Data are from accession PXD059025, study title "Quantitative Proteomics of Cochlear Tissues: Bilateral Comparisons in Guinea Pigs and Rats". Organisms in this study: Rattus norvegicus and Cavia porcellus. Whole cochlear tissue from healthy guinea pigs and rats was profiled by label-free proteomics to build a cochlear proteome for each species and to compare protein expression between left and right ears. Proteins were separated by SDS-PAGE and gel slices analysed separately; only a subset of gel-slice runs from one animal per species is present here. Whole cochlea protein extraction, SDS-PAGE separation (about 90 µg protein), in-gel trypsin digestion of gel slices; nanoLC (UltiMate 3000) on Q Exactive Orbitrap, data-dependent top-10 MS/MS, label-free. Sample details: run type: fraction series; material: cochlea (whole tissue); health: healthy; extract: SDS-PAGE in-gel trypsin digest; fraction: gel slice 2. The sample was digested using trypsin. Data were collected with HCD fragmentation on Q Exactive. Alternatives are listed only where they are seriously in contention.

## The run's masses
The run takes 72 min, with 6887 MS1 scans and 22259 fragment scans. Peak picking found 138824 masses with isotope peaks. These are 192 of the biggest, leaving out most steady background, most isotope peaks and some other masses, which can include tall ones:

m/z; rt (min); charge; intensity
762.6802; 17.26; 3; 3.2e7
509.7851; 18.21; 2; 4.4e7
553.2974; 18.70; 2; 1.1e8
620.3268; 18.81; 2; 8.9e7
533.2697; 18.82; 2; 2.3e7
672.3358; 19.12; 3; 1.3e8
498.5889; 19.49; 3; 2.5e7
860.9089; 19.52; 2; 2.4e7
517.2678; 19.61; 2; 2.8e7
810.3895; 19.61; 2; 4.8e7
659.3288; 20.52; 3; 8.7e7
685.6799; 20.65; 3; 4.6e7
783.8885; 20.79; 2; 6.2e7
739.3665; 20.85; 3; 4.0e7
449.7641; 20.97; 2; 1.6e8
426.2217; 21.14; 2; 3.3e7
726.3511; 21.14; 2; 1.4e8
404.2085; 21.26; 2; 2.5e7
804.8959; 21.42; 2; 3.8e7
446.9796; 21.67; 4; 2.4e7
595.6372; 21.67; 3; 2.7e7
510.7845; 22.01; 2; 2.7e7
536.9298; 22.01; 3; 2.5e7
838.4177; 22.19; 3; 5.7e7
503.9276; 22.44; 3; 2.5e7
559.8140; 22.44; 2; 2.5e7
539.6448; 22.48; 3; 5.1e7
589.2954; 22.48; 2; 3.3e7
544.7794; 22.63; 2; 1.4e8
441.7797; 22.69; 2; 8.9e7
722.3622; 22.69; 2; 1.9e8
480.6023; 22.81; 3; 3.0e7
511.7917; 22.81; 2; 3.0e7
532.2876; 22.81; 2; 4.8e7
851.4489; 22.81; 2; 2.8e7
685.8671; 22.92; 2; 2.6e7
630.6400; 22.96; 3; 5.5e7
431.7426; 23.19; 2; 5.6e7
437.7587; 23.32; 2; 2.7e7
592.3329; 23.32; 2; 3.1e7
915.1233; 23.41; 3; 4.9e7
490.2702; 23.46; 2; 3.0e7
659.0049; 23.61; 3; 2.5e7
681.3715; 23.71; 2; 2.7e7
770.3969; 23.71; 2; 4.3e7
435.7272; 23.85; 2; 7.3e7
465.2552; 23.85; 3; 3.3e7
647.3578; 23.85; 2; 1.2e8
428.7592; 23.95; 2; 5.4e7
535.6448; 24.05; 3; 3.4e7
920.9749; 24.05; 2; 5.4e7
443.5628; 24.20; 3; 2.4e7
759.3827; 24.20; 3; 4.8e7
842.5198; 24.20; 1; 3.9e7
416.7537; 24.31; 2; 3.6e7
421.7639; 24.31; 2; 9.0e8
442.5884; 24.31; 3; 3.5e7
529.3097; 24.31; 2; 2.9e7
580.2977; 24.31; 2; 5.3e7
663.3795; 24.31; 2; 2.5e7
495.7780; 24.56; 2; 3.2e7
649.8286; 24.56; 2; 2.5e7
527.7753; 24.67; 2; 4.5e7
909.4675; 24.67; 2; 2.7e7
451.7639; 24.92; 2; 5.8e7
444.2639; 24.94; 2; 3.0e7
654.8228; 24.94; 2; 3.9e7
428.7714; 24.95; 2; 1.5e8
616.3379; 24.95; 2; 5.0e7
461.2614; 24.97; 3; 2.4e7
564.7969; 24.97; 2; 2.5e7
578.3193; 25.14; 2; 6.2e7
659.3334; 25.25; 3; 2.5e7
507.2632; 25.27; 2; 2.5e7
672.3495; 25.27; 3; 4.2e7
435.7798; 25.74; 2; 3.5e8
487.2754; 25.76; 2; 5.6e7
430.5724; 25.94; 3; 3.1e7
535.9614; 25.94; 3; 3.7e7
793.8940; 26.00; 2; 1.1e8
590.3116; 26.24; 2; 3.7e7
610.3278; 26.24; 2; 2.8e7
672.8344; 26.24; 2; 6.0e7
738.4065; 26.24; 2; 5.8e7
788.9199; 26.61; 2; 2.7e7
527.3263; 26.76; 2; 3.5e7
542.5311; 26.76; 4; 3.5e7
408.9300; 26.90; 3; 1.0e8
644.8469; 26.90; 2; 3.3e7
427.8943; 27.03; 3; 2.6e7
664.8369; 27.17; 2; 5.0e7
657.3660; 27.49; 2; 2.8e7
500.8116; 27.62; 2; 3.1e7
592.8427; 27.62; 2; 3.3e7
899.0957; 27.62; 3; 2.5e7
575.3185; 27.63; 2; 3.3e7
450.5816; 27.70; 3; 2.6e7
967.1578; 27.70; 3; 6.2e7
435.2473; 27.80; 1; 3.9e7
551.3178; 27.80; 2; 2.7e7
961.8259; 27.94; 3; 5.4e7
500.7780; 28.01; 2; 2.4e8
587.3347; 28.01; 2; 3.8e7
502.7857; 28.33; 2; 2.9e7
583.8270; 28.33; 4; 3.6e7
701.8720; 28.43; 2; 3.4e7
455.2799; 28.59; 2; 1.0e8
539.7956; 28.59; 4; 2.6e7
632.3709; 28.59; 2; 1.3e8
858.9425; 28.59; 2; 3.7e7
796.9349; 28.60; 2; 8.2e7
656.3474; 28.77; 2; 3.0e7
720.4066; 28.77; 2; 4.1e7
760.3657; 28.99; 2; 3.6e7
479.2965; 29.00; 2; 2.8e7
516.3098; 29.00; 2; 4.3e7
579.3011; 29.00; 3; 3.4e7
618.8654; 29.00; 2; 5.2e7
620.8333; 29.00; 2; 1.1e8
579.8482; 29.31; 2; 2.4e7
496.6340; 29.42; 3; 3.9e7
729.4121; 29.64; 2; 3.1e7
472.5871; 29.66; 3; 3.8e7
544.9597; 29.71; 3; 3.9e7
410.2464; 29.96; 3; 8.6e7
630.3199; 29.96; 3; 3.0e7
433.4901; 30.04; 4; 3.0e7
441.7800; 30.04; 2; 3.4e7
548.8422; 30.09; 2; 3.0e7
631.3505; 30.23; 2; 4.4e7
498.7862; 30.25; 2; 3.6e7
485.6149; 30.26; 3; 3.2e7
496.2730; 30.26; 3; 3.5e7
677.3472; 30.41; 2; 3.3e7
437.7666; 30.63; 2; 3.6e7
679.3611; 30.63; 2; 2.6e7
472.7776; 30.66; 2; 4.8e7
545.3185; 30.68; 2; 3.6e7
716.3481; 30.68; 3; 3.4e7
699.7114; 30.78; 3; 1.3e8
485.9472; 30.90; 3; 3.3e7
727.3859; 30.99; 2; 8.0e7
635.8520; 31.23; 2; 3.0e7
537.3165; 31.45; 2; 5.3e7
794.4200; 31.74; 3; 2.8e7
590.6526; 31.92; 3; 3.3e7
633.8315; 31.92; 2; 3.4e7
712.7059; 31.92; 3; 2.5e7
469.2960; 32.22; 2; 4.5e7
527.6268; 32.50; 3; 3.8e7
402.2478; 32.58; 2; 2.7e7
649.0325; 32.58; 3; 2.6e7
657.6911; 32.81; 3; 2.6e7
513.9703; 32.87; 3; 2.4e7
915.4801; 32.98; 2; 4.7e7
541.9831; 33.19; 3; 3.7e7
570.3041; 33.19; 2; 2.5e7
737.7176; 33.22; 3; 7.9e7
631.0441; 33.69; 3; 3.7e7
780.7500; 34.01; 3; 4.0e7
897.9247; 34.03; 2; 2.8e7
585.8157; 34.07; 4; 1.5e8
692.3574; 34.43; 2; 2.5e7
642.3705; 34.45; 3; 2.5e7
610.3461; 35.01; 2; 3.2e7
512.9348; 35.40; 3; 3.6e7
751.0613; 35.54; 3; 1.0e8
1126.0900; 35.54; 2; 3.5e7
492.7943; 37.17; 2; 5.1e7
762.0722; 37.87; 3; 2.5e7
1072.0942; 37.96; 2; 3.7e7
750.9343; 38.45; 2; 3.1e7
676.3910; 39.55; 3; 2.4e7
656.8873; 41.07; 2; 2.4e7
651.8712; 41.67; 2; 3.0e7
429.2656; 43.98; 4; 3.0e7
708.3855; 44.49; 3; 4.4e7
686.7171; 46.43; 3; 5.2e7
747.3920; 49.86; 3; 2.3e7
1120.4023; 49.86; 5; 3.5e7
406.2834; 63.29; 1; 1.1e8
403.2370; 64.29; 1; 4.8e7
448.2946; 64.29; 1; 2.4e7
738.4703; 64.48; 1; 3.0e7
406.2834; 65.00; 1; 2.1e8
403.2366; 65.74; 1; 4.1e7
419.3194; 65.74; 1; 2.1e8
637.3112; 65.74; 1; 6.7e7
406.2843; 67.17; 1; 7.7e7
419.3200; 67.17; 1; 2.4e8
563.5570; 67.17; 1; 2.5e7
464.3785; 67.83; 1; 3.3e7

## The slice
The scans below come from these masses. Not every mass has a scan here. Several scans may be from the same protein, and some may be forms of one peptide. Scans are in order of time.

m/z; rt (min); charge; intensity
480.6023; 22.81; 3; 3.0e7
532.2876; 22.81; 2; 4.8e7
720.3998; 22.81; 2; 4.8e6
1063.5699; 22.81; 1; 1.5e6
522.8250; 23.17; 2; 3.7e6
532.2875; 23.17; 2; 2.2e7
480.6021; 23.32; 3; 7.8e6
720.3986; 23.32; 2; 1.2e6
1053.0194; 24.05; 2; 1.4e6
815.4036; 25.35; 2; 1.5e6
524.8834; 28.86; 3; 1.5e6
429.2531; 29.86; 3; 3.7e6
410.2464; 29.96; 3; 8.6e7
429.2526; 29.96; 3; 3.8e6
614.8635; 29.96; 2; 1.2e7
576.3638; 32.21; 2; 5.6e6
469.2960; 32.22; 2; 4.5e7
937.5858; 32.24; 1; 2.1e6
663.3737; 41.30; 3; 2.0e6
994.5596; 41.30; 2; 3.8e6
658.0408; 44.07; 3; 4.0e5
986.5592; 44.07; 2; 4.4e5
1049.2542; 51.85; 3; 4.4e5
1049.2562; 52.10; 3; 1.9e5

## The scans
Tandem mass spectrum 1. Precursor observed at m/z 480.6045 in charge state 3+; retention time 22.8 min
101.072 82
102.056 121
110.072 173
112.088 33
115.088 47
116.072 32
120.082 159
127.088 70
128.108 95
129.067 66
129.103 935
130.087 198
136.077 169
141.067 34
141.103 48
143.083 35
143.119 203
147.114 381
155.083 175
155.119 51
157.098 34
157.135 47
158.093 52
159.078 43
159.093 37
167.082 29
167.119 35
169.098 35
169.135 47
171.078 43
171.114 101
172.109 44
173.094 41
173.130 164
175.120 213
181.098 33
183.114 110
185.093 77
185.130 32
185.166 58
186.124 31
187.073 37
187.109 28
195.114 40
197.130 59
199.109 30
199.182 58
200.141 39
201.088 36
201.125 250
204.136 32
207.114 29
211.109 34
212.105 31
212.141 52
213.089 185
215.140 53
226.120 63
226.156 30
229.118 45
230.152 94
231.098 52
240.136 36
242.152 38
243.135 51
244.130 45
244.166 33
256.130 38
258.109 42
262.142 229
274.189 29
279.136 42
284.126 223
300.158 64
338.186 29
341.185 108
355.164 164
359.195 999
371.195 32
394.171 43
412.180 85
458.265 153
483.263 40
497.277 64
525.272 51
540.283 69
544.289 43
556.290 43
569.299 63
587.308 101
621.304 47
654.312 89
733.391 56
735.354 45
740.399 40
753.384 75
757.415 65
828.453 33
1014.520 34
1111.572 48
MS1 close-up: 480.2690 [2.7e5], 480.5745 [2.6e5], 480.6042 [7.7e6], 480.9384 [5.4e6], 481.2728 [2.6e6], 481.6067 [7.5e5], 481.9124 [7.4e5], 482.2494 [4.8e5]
Marked peaks: imm. E at 102.056, y1-H2O at 129.103, y1-NH3 at 130.087, y1 at 147.114, a2 at 173.130, b2-H2O at 183.114, b2 at 201.125, b5++ at 242.152, y2-H2O at 244.130, int GEA at 258.109, y2 at 262.142, int PGE at 284.126, int GIE at 300.158, y3-H2O at 341.185, int PGEA at 355.164, y3 at 359.195, y11+++ at 371.195, y4 at 458.265, int PGEAGI at 525.272, y11++ at 556.290, y5-H2O at 569.299, y5 at 587.308, b8 at 740.399, y7 at 757.415, y8 at 828.453, y10 at 1014.520, y11 at 1111.572
Proposed peptide: VTKPGEAGIEVPDK
ID confidence: firm

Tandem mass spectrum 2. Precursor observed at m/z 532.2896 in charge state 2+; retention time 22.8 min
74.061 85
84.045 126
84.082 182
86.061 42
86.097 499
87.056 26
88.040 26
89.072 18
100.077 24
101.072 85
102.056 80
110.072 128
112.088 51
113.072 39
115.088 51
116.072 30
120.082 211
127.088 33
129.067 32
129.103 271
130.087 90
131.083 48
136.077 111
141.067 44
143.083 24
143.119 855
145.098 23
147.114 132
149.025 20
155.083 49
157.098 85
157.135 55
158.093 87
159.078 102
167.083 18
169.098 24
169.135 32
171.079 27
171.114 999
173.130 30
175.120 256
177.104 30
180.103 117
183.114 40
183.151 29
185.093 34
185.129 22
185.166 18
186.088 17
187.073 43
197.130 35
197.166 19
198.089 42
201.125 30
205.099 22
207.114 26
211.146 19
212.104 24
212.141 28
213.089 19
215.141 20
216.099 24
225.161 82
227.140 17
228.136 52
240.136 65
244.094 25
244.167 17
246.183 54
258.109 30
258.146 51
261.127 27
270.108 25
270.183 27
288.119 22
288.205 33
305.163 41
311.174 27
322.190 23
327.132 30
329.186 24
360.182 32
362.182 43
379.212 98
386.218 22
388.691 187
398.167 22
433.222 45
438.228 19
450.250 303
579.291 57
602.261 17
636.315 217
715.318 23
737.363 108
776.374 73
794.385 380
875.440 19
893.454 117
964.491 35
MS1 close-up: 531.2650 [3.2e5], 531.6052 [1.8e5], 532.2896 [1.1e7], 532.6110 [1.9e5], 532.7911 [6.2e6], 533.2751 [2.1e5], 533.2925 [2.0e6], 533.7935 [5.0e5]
Marked peaks: imm. T at 74.061, imm. E-H2O at 84.045, int AG-CO at 101.072, imm. E at 102.056, imm. R-NH3 at 112.088, imm. F at 120.082, int AG at 129.067, int VG-CO at 129.103, int GT-CO at 131.083, int GT-H2O at 141.067, a2 at 143.119, int VG at 157.098, y1-NH3 at 158.093, int GT at 159.078, b2 at 171.114, y1 at 175.120, int GF-CO at 177.104, int GE at 187.073, int GTG-H2O at 198.089, int GF at 205.099, int GTG at 216.099, int AVG at 228.136, int VGT-H2O at 240.136, int GEA at 258.109, int VGT at 258.146, int TGE-H2O at 270.108, b3 at 270.183, int TGE at 288.119, y2-NH3 at 305.163, y2 at 322.190, int AVGT at 329.186, y7-H2O++ at 360.182, y3-NH3 at 362.182, y3 at 379.212, y8-H2O++ at 388.691, y4-NH3 at 433.222, y9-H2O++ at 438.228, y4 at 450.250, y5 at 579.291, y6 at 636.315, y7 at 737.363, y8-H2O at 776.374, y8 at 794.385, y9-H2O at 875.440, y9 at 893.454, y10 at 964.491
Proposed peptide: VAVGTGEAGFR
ID confidence: firm

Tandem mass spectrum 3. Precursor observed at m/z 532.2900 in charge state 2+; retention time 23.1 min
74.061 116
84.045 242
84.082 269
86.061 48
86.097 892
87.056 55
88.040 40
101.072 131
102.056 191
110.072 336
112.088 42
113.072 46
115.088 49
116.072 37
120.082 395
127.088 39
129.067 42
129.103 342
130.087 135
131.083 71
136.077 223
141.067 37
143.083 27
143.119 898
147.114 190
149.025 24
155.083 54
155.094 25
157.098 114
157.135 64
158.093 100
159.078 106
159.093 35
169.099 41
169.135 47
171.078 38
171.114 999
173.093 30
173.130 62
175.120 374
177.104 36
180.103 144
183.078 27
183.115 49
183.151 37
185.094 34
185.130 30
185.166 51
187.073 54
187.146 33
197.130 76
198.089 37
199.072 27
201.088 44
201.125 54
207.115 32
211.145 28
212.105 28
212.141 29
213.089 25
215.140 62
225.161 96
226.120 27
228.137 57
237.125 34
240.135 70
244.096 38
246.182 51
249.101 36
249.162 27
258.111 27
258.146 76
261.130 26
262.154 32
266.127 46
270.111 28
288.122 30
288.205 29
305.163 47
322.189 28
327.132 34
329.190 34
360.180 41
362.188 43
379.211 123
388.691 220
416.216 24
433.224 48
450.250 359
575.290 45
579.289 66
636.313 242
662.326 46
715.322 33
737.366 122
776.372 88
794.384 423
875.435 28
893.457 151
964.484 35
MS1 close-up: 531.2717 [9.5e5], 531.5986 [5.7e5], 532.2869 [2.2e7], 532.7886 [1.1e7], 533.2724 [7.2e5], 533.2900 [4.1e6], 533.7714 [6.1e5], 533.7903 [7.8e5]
Same precursor as scan 2 and at about the same time. Recurring here: scan 2's y3, y4, y5, y6, y7, y8, y9 and y10.
Marked peaks: imm. T at 74.061, imm. E-H2O at 84.045, int AG-CO at 101.072, imm. E at 102.056, imm. R-NH3 at 112.088, imm. F at 120.082, int AG at 129.067, int VG-CO at 129.103, int GT-CO at 131.083, int GT-H2O at 141.067, a2 at 143.119, int VG at 157.098, y1-NH3 at 158.093, int GT at 159.078, b2 at 171.114, int EA-CO at 173.093, y1 at 175.120, int EA-H2O at 183.078, int GE at 187.073, int EA at 201.088, int AVG at 228.137, int VGT-H2O at 240.135, int GEA at 258.111, int VGT at 258.146, int TGE-H2O at 270.111, int TGE at 288.122, y2-NH3 at 305.163, y2 at 322.189, y7-H2O++ at 360.180, y3-NH3 at 362.188, y3 at 379.211, y8-H2O++ at 388.691, y4-NH3 at 433.224, y4 at 450.250, y5 at 579.289, y6 at 636.313, y7 at 737.366, y8-H2O at 776.372, y8 at 794.384, y9-H2O at 875.435, y9 at 893.457, y10 at 964.484
Proposed peptide: VAVGTGEAGFR
ID confidence: firm

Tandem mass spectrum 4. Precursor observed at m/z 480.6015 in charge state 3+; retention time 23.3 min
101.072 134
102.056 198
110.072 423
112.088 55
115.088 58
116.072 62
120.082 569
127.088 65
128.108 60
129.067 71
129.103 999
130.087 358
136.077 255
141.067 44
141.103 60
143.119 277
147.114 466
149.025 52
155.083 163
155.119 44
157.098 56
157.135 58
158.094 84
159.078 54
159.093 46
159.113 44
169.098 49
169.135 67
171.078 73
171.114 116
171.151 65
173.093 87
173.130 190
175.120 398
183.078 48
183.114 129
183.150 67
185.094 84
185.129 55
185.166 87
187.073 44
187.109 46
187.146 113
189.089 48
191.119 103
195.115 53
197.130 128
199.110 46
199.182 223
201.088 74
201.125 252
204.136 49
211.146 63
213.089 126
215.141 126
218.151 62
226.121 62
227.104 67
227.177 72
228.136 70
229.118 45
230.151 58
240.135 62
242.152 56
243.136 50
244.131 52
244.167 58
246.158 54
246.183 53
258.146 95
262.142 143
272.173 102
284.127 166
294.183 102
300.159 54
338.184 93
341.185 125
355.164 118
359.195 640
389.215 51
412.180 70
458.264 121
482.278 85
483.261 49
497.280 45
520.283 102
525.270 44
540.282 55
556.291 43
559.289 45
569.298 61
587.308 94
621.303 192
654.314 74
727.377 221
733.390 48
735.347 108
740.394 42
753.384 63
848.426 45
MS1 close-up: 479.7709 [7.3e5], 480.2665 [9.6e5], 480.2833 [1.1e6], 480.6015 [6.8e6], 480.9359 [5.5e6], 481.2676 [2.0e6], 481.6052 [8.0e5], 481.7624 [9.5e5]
The same precursor as scan 1. Shared peaks include that scan's b5++, b8, y1, y2, y3, y4, y5 and y11++.
Marked peaks: imm. E at 102.056, y1-H2O at 129.103, y1-NH3 at 130.087, y1 at 147.114, a2 at 173.130, b2-H2O at 183.114, b2 at 201.125, b5++ at 242.152, y2-H2O at 244.131, y2 at 262.142, int PGE at 284.127, int GIE at 300.159, y3-H2O at 341.185, int PGEA at 355.164, y3 at 359.195, y4 at 458.264, int PGEAGI at 525.270, y11++ at 556.291, y5-H2O at 569.298, y5 at 587.308, b8 at 740.394
Proposed peptide: VTKPGEAGIEVPDK
ID confidence: firm

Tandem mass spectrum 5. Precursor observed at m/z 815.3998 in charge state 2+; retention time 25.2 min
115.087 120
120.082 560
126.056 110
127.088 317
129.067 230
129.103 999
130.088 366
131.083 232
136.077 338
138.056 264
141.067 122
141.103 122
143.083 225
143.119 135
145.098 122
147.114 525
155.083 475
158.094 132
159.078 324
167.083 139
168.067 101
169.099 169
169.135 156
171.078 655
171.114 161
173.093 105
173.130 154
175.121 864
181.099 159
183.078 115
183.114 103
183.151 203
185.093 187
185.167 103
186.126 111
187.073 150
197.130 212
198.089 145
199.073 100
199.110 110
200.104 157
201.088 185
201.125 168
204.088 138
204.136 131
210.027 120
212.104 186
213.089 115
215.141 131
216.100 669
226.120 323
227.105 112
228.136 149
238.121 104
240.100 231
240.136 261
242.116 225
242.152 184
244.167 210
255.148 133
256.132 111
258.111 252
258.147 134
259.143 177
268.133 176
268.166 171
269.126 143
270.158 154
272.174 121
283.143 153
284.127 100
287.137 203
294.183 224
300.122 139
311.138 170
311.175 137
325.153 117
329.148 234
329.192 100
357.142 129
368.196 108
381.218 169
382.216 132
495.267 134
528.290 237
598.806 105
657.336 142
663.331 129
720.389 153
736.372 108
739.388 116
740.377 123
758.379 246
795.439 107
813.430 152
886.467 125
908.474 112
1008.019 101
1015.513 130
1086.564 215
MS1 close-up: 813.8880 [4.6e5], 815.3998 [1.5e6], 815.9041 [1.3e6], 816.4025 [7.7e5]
Marked peaks: imm. F at 120.082, y1-H2O at 129.103, y1-NH3 at 130.088, a2 at 131.083, b2-H2O at 141.067, y1 at 147.114, b2 at 159.078, b3-H2O at 198.089, int AGA at 200.104, b3 at 216.100, int GAE-H2O at 240.100, int GAE at 258.111, a4 at 259.143, b4-H2O at 269.126, b4 at 287.137, y2 at 294.183, int AEQ-H2O at 311.138, int AEQ at 329.148, y3 at 381.218, y4 at 528.290, y10-H2O++ at 598.806, y5 at 657.336, y11-H2O++ at 663.331, y13++ at 736.372, y6-H2O at 740.377, y6 at 758.379, y7 at 886.467, y8 at 1015.513, y9 at 1086.564
Proposed peptide: SAGAEQAEKTEFSFK
ID confidence: firm

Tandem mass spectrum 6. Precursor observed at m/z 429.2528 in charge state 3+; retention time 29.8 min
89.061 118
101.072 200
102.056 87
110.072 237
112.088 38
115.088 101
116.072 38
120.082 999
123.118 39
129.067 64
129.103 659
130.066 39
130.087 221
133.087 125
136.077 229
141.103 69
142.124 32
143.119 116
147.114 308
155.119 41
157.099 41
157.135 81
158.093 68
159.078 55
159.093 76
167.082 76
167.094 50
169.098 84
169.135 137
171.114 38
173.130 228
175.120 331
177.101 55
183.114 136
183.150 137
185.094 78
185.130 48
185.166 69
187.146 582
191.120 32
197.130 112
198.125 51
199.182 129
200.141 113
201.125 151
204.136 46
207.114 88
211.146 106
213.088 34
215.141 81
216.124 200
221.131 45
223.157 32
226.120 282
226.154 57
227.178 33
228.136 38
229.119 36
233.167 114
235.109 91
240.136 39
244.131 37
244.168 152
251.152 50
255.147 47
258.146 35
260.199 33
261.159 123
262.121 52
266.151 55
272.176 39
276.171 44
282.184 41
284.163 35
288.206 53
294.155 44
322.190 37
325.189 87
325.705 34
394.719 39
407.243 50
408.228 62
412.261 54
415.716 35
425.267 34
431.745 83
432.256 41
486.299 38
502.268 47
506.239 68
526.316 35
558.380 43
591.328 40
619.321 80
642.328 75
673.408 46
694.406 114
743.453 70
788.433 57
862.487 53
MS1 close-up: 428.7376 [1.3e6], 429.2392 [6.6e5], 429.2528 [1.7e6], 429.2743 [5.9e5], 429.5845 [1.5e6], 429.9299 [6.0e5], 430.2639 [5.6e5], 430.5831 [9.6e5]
Marked peaks: imm. Q at 101.072, imm. H at 110.072, y1-H2O at 129.103, y1-NH3 at 130.087, y1 at 147.114, a2 at 169.135, b2 at 197.130, y2-H2O at 226.154, y2 at 244.168, y4++ at 276.171, b3 at 325.189, y5++ at 325.705, y7++ at 431.745, y7 at 862.487
Proposed peptide: VPQVPDVH[Carbamidomethyl]LPK
ID confidence: tentative

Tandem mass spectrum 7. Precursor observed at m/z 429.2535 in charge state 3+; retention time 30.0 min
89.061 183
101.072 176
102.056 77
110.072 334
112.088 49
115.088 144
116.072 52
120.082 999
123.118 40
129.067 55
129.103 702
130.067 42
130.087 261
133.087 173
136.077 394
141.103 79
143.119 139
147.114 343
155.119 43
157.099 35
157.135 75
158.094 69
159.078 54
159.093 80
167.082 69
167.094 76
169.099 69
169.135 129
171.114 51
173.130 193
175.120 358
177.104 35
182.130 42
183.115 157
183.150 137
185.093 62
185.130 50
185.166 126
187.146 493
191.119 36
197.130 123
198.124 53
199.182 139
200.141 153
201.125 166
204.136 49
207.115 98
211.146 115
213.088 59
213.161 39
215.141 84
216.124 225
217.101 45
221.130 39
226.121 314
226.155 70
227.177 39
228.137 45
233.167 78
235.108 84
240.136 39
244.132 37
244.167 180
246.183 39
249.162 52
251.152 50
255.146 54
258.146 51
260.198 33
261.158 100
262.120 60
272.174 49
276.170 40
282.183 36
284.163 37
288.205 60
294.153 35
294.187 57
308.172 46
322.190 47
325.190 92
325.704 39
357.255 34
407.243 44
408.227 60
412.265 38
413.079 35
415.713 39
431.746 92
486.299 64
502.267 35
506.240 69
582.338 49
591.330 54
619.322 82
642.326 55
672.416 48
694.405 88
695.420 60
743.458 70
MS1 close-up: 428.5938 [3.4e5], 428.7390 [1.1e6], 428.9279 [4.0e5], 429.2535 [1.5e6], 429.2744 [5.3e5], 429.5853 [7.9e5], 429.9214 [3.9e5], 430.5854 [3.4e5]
Marked peaks: imm. Q at 101.072, imm. H at 110.072, y1-H2O at 129.103, y1-NH3 at 130.087, y1 at 147.114, a2 at 169.135, b2 at 197.130, y2-H2O at 226.155, y2 at 244.167, y4++ at 276.170, b3 at 325.190, y5++ at 325.704, y3 at 357.255, y7++ at 431.746
Proposed peptide: VPQVPDVH[Carbamidomethyl]LPK
ID confidence: fair

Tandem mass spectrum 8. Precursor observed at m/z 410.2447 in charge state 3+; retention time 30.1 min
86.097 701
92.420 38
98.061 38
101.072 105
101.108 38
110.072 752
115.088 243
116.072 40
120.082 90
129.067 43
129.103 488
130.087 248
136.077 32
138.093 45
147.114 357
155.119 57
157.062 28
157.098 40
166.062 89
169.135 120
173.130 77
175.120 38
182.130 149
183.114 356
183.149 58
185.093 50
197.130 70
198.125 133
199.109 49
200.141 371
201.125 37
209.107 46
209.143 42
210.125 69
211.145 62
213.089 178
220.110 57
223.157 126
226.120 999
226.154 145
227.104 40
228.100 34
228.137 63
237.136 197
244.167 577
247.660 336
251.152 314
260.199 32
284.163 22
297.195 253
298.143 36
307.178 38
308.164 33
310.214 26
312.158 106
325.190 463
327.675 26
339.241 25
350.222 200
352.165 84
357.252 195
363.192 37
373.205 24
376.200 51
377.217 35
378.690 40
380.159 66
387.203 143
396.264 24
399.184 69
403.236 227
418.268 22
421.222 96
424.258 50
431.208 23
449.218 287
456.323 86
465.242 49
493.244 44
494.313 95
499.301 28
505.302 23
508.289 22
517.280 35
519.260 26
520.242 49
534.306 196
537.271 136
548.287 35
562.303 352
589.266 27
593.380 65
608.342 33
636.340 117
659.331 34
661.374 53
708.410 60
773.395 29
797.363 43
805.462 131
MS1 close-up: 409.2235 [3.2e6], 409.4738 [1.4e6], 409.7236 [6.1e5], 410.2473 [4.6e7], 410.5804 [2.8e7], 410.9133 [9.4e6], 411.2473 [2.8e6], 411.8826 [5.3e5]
Marked peaks: imm. L/I at 86.097, imm. Q at 101.072, imm. K at 101.108, imm. H at 110.072, y1-H2O at 129.103, y1-NH3 at 130.087, y1 at 147.114, a2 at 169.135, b2 at 197.130, y2 at 244.167, y4++ at 247.660, y5++ at 297.195, b3-H2O at 307.178, b3-NH3 at 308.164, int VPD at 312.158, b3 at 325.190, y3-H2O at 339.241, int VHL at 350.222, int DVH at 352.165, y3 at 357.252, y10+++ at 377.217, a4 at 396.264, y7++ at 403.236, b4 at 424.258, int PDVH at 449.218, y4 at 494.313, y9-NH3++ at 508.289, int PQVPD at 537.271, int PDVHL at 562.303, y5 at 593.380, a6 at 608.342, b6 at 636.340, y6 at 708.410, y7 at 805.462
Proposed peptide: VPQVPDVHLPK
ID confidence: firm

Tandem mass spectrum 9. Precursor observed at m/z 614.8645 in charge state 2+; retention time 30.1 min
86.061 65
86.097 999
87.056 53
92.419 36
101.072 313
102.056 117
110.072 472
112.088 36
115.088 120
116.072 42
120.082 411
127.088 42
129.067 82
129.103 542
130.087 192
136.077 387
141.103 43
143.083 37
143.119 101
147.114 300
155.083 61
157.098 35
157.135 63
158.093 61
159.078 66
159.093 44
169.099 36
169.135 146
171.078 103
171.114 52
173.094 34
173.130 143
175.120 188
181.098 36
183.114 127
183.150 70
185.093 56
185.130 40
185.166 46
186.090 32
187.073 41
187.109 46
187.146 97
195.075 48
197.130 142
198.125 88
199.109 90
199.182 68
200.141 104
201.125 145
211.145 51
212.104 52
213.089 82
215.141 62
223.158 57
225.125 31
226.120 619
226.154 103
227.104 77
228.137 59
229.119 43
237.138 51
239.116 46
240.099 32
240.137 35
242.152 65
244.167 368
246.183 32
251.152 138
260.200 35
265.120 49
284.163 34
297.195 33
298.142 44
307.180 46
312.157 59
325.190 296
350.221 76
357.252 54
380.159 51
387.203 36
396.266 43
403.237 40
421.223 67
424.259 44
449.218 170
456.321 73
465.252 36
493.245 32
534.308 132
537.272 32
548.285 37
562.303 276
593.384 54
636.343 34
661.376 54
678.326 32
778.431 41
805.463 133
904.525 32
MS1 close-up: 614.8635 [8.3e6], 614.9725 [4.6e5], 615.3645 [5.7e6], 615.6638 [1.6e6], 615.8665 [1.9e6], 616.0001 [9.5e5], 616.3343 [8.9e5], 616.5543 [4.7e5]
Same neutral mass as scan 8, in a different charge state and at about the same time. Shared peaks include that scan's b6, y1, y2, y3, y5, y5++, y7 and y7++.
Marked peaks: imm. L/I at 86.097, imm. Q at 101.072, imm. H at 110.072, y1-H2O at 129.103, y1-NH3 at 130.087, y1 at 147.114, a2 at 169.135, b2 at 197.130, y2 at 244.167, y5++ at 297.195, b3-H2O at 307.180, int VPD at 312.157, b3 at 325.190, int VHL at 350.221, y3 at 357.252, a4 at 396.266, y7++ at 403.237, b4 at 424.259, int PDVH at 449.218, int DVHL at 465.252, int PQVPD at 537.272, int PDVHL at 562.303, y5 at 593.384, b6 at 636.343, y7 at 805.463, y8 at 904.525
Proposed peptide: VPQVPDVHLPK
ID confidence: firm

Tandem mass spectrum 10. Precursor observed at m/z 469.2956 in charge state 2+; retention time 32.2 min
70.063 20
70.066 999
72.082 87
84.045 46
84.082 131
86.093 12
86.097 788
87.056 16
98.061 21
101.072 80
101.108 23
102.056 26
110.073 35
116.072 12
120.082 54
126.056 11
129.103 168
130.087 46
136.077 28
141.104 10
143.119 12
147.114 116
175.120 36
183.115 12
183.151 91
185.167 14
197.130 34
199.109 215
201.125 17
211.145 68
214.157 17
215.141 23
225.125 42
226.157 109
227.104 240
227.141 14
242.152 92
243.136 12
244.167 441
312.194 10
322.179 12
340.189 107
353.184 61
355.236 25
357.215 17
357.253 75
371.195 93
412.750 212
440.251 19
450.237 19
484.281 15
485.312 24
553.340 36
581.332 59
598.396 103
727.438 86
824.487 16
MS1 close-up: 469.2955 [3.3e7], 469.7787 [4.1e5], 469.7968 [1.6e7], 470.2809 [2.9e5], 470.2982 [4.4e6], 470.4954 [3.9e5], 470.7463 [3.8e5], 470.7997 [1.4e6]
Marked peaks: imm. P at 70.066, imm. E-H2O at 84.045, imm. K-NH3 at 84.082, imm. L/I at 86.097, imm. Q at 101.072, imm. K at 101.108, imm. E at 102.056, y1-H2O at 129.103, y1-NH3 at 130.087, y1 at 147.114, a2 at 183.151, int PE-CO at 199.109, b2 at 211.145, int LQ-CO at 214.157, int EL-CO at 215.141, int EL-H2O at 225.125, y2-H2O at 226.157, int PE at 227.104, y2-NH3 at 227.141, int LQ at 242.152, int EL at 243.136, y2 at 244.167, a3 at 312.194, b3-H2O at 322.179, b3 at 340.189, int ELQ-H2O at 353.184, int LQL at 355.236, y3 at 357.253, int ELQ at 371.195, y7++ at 412.750, int ELQL at 484.281, y4 at 485.312, a5 at 553.340, b5 at 581.332, y5 at 598.396, y6 at 727.438, y7 at 824.487
Proposed peptide: LPELQLPK
ID confidence: firm

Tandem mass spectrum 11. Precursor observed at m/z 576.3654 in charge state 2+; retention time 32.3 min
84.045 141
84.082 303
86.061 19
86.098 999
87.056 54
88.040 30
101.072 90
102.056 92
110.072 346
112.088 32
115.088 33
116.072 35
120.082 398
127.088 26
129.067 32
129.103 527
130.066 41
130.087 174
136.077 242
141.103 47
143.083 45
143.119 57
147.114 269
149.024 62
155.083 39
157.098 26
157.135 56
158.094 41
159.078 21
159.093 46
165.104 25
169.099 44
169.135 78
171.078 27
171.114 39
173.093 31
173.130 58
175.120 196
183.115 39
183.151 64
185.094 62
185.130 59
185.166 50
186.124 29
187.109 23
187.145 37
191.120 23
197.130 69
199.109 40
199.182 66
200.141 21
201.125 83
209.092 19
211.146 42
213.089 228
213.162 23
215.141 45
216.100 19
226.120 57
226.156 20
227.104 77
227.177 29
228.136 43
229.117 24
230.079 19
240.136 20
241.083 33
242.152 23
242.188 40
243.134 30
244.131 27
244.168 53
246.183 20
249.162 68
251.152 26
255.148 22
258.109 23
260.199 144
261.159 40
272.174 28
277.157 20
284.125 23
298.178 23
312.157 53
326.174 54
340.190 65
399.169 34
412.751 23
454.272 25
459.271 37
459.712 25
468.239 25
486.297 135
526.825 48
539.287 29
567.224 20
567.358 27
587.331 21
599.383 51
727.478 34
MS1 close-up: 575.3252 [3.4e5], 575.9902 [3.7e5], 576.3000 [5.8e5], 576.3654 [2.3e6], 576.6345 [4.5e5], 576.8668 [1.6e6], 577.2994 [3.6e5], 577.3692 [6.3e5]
Marked peaks: imm. E-H2O at 84.045, imm. K-NH3 at 84.082, imm. L/I at 86.098, imm. D at 88.040, imm. E at 102.056, y1-H2O at 129.103, y1-NH3 at 130.087, y1 at 147.114, a2 at 169.135, b2 at 197.130, y2-H2O at 242.188, y2 at 260.199, b3 at 312.157, int PDI at 326.174, int LPE at 340.190, int PDIK at 454.272, y4 at 486.297, y9++ at 526.825, parent-H2O++ at 567.358, y5 at 599.383, y6 at 727.478
Proposed peptide: VPDIKLPEIK
ID confidence: firm

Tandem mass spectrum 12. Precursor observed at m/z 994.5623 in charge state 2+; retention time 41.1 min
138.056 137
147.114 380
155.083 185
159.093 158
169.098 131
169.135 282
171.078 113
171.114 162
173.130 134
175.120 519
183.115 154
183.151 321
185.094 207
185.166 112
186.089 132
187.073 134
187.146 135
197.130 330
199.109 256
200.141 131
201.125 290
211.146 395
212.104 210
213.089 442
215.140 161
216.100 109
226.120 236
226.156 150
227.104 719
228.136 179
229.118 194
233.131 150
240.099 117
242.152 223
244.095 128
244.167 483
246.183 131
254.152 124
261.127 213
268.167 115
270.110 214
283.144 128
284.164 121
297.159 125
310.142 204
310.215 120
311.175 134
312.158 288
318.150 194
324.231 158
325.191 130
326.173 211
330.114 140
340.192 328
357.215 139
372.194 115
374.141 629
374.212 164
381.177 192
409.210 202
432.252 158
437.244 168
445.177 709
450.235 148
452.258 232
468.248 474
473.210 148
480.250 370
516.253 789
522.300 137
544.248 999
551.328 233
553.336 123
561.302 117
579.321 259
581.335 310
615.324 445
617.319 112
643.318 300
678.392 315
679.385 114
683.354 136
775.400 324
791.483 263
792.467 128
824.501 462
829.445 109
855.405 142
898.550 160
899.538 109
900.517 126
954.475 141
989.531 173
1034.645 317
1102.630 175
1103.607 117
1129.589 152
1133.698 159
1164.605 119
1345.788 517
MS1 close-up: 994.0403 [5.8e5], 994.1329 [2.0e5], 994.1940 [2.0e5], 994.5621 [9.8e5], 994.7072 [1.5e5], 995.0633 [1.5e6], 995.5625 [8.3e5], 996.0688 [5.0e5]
Against scan 10, this peptide measures about 1050.53 Da heavier. Recurring here: that scan's y1, y2 and y7.
Marked peaks: y1 at 147.114, a2 at 169.135, b2 at 197.130, y2-H2O at 226.156, y2 at 244.167, int AVP at 268.167, int VPL at 310.215, int VPD at 312.158, int M[Oxidation]AV at 318.150, b3 at 326.173, int LPE at 340.192, int PEM[Oxidation] at 374.141, b4-CH4SO at 409.210, int PLPE at 437.244, int PEM[Oxidation]A at 445.177, int PELQ at 468.248, b4 at 473.210, b5-CH4SO at 480.250, a5 at 516.253, int PDVPL at 522.300, b5 at 544.248, b6-CH4SO at 579.321, int PELQL at 581.335, a6 at 615.324, b6 at 643.318, int PLPELQ at 678.392, y7 at 824.501, b8 at 855.405, b9 at 954.475, y9 at 1034.645, y10 at 1133.698, b11 at 1164.605, y12 at 1345.788
Proposed peptide: VPEM[Oxidation]AVPDVPLPELQLPK
ID confidence: firm

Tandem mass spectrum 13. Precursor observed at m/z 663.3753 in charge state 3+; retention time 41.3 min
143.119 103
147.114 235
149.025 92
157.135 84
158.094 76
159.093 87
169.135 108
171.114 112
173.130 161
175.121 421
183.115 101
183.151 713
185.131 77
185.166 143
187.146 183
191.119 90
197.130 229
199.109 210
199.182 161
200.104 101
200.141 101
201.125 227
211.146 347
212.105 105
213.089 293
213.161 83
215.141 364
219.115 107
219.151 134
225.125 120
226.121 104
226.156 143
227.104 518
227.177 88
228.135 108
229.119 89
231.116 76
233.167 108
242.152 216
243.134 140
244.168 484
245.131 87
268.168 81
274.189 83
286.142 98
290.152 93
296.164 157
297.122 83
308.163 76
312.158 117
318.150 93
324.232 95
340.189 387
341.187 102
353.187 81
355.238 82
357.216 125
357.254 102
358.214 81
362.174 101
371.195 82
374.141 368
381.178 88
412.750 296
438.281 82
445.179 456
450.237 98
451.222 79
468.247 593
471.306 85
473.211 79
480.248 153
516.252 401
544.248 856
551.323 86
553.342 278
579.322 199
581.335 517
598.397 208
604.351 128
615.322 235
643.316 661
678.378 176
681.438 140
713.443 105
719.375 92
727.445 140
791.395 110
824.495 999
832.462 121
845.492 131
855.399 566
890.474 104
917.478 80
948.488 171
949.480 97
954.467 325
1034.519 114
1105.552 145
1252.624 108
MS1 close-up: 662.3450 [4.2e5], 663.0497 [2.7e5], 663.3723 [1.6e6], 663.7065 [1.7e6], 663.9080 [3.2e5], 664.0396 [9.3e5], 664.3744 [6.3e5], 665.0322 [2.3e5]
The same neutral mass as scan 12, in a different charge state and at about the same time. Recurring here: scan 12's b4, b5, b6, b8, b9, y1, y2 and y7.
Marked peaks: y1 at 147.114, a2 at 169.135, b2 at 197.130, y2-H2O at 226.156, y2 at 244.168, int AVP at 268.168, b3-H2O at 308.163, int VPD at 312.158, int M[Oxidation]AV at 318.150, int LPE at 340.189, int ELQ-H2O at 353.187, int LQL at 355.238, y3 at 357.254, int ELQ at 371.195, int PEM[Oxidation] at 374.141, y7++ at 412.750, int PEM[Oxidation]A at 445.179, int PELQ at 468.247, b4 at 473.211, b5-CH4SO at 480.248, a5 at 516.252, b5 at 544.248, b6-CH4SO at 579.322, int PELQL at 581.335, y5 at 598.397, a6 at 615.322, b6 at 643.316, y6 at 727.445, b8-CH4SO at 791.395, y7 at 824.495, b8 at 855.399, b9-CH4SO at 890.474, b9 at 954.467
Proposed peptide: VPEM[Oxidation]AVPDVPLPELQLPK
ID confidence: firm

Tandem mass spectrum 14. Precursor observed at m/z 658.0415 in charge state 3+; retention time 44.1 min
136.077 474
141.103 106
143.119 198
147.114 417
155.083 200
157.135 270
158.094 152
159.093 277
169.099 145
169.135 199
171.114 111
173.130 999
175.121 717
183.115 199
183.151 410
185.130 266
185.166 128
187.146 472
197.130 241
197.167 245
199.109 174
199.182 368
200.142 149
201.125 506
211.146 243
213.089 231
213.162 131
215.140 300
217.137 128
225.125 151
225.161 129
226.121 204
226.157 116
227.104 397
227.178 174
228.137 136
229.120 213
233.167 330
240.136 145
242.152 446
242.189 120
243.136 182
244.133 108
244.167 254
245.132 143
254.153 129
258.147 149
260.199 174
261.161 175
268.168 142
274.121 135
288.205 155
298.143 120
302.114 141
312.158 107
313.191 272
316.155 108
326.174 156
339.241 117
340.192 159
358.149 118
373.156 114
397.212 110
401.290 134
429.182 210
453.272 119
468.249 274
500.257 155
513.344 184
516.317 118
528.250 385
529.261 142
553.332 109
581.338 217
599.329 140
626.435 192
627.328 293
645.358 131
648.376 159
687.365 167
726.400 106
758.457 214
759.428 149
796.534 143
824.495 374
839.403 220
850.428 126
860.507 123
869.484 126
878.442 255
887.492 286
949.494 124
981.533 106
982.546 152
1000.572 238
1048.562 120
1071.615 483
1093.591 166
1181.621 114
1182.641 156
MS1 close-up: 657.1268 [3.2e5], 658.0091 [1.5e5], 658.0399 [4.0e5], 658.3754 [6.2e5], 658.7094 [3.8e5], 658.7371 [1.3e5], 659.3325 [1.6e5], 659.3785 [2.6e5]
Relative to scan 13, the neutral mass is about 16.00 Da lighter. Shared peaks include scan 13's b2, y1, y2 and y7. Moved by the same mass: scan 13's b5 to 528.250, b6 to 627.328, b8 to 839.403.
Marked peaks: y1 at 147.114, a2 at 169.135, b2 at 197.130, y2-H2O at 226.157, y2 at 244.167, b3 at 326.174, y3-H2O at 339.241, a5 at 500.257, b5 at 528.250, a6 at 599.329, b6 at 627.328, y14++ at 758.457, y7 at 824.495, b8 at 839.403
Proposed peptide: VPEMAVPDVPLPELQLPK
ID confidence: good

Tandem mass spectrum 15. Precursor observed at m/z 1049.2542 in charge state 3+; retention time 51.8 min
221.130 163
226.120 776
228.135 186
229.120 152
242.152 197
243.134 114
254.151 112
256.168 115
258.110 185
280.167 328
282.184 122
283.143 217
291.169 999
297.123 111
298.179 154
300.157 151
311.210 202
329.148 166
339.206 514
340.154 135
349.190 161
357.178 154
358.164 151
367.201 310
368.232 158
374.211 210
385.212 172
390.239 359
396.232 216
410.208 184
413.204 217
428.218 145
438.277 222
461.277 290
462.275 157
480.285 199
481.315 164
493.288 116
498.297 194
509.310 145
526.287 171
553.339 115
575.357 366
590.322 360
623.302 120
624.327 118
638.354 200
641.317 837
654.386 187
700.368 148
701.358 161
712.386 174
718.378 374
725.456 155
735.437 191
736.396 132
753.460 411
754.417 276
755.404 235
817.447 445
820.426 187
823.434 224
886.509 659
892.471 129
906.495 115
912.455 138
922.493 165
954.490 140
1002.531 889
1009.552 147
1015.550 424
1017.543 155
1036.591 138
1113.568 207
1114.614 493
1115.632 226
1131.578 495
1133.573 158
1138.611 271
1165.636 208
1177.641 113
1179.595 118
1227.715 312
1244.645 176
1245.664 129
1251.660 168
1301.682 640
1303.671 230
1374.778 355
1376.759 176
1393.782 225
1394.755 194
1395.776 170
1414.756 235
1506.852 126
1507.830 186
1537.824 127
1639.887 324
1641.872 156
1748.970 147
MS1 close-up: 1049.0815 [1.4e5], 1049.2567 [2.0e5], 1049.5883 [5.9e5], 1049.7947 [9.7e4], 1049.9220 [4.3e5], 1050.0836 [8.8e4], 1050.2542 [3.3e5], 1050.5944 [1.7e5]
Marked peaks: int PGA at 226.120, int GAL at 242.152, int GVP at 254.151, b3 at 256.168, int PSL-H2O at 280.167, y3 at 291.169, int PSL at 298.179, int GLE at 300.157, int QEA at 329.148, int LPGA at 339.206, int ELD-H2O at 340.154, int VQE at 357.178, int ELD at 358.164, int PSLS at 385.212, y4 at 390.239, int PSVE at 413.204, int LEGQ at 428.218, y5 at 461.277, int PSLSL at 498.297, int PGALGL at 509.310, b6 at 553.339, y6 at 590.322, int PSVELD at 641.317, y7-H2O at 700.368, y7-NH3 at 701.358, y7 at 718.378, b8-H2O at 735.437, b8 at 753.460, y8 at 817.447, y10 at 1002.531, y11-H2O at 1113.568, y11 at 1131.578, b12 at 1165.636, y12 at 1244.645, y13 at 1301.682, b14 at 1393.782, y14 at 1414.756, b15 at 1506.852, y17 at 1639.887
Proposed peptide: VGVPSLSLPSVELDLPGALGLEGQVQEAVSGK
ID confidence: firm

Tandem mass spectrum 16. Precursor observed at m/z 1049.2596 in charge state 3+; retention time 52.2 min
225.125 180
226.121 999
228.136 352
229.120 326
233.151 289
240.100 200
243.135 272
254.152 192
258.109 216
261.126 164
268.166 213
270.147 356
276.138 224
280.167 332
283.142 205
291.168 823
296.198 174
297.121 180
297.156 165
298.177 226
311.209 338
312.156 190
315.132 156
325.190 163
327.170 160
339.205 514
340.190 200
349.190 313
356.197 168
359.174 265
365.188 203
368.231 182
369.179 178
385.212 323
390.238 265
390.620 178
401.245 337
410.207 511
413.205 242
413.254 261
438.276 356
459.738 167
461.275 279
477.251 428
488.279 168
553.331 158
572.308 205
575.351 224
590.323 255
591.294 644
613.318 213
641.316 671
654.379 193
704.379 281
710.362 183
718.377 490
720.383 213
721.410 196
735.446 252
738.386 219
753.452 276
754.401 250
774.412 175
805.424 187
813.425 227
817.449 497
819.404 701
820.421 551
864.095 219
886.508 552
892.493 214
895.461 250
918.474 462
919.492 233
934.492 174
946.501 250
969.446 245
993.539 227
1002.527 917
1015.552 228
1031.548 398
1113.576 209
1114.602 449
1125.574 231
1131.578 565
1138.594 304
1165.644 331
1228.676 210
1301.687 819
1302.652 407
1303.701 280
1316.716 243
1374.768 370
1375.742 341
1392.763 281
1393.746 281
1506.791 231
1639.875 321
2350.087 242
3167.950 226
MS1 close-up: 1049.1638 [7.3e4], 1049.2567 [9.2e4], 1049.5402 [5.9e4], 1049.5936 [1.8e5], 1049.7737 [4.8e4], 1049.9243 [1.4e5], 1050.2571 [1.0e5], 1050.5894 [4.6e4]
The same precursor as scan 15 and at about the same time. Shared peaks include scan 15's y5, y6, y7, y8, y10, y11, y13 and y17.
Marked peaks: int PGA at 226.121, int GVP at 254.152, int LPG at 268.166, int PSL-H2O at 280.167, y3 at 291.168, int EGQ-H2O at 297.121, int PSL at 298.177, int EGQ at 315.132, int LPGA at 339.205, int QVQ at 356.197, int PSLS at 385.212, y4 at 390.238, int SLSL at 401.245, int PSVE at 413.205, y5 at 461.275, b6 at 553.331, y6-H2O at 572.308, y6 at 590.323, int PSVELD at 641.316, y7 at 718.377, b8-H2O at 735.446, b8 at 753.452, y8 at 817.449, y17++ at 820.421, y19++ at 934.492, y10 at 1002.527, y11-H2O at 1113.576, y11 at 1131.578, b12 at 1165.644, y13 at 1301.687, b14-H2O at 1375.742, b14 at 1393.746, y17 at 1639.875
Proposed peptide: VGVPSLSLPSVELDLPGALGLEGQVQEAVSGK
ID confidence: good

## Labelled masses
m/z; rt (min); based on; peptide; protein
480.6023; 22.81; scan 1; VTKPGEAGIEVPDK; Prx
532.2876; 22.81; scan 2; VAVGTGEAGFR; Prx
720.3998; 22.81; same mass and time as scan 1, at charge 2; VTKPGEAGIEVPDK; Prx
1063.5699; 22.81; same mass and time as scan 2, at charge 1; VAVGTGEAGFR; Prx
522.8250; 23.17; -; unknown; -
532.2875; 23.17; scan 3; VAVGTGEAGFR; Prx
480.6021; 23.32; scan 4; VTKPGEAGIEVPDK; Prx
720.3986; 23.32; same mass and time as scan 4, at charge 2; VTKPGEAGIEVPDK; Prx
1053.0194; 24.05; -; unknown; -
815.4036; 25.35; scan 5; SAGAEQAEKTEFSFK; Prx
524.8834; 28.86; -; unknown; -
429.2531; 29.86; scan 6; VPQVPDVH[Carbamidomethyl]LPK (only a guess); Prx, if the peptide is right
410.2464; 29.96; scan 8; VPQVPDVHLPK; Prx
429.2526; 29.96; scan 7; VPQVPDVH[Carbamidomethyl]LPK (uncertain); Prx, if the peptide is right
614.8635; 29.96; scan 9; VPQVPDVHLPK; Prx
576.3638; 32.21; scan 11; VPDIKLPEIK; Prx
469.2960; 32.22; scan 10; LPELQLPK; Prx
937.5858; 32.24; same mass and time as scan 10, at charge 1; LPELQLPK; Prx
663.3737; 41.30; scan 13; VPEM[Oxidation]AVPDVPLPELQLPK; Prx
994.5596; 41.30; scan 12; VPEM[Oxidation]AVPDVPLPELQLPK; Prx
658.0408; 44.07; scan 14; VPEMAVPDVPLPELQLPK; Prx
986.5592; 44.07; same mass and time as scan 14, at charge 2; VPEMAVPDVPLPELQLPK; Prx
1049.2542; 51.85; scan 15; VGVPSLSLPSVELDLPGALGLEGQVQEAVSGK; Prx
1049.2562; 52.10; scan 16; VGVPSLSLPSVELDLPGALGLEGQVQEAVSGK; Prx

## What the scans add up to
- Scans 1, 2, 3, 4, 5, 8, 9, 10, 11, 12, 13, 14, 15 and 16: 8 peptides of Periaxin (Prx, Q63425). These scans cover residues 611-618, 671-680, 684-712, 728-742, 754-767, 785-816 and 825-835 of its 1383 residues. Scans 6 and 7 may belong here too.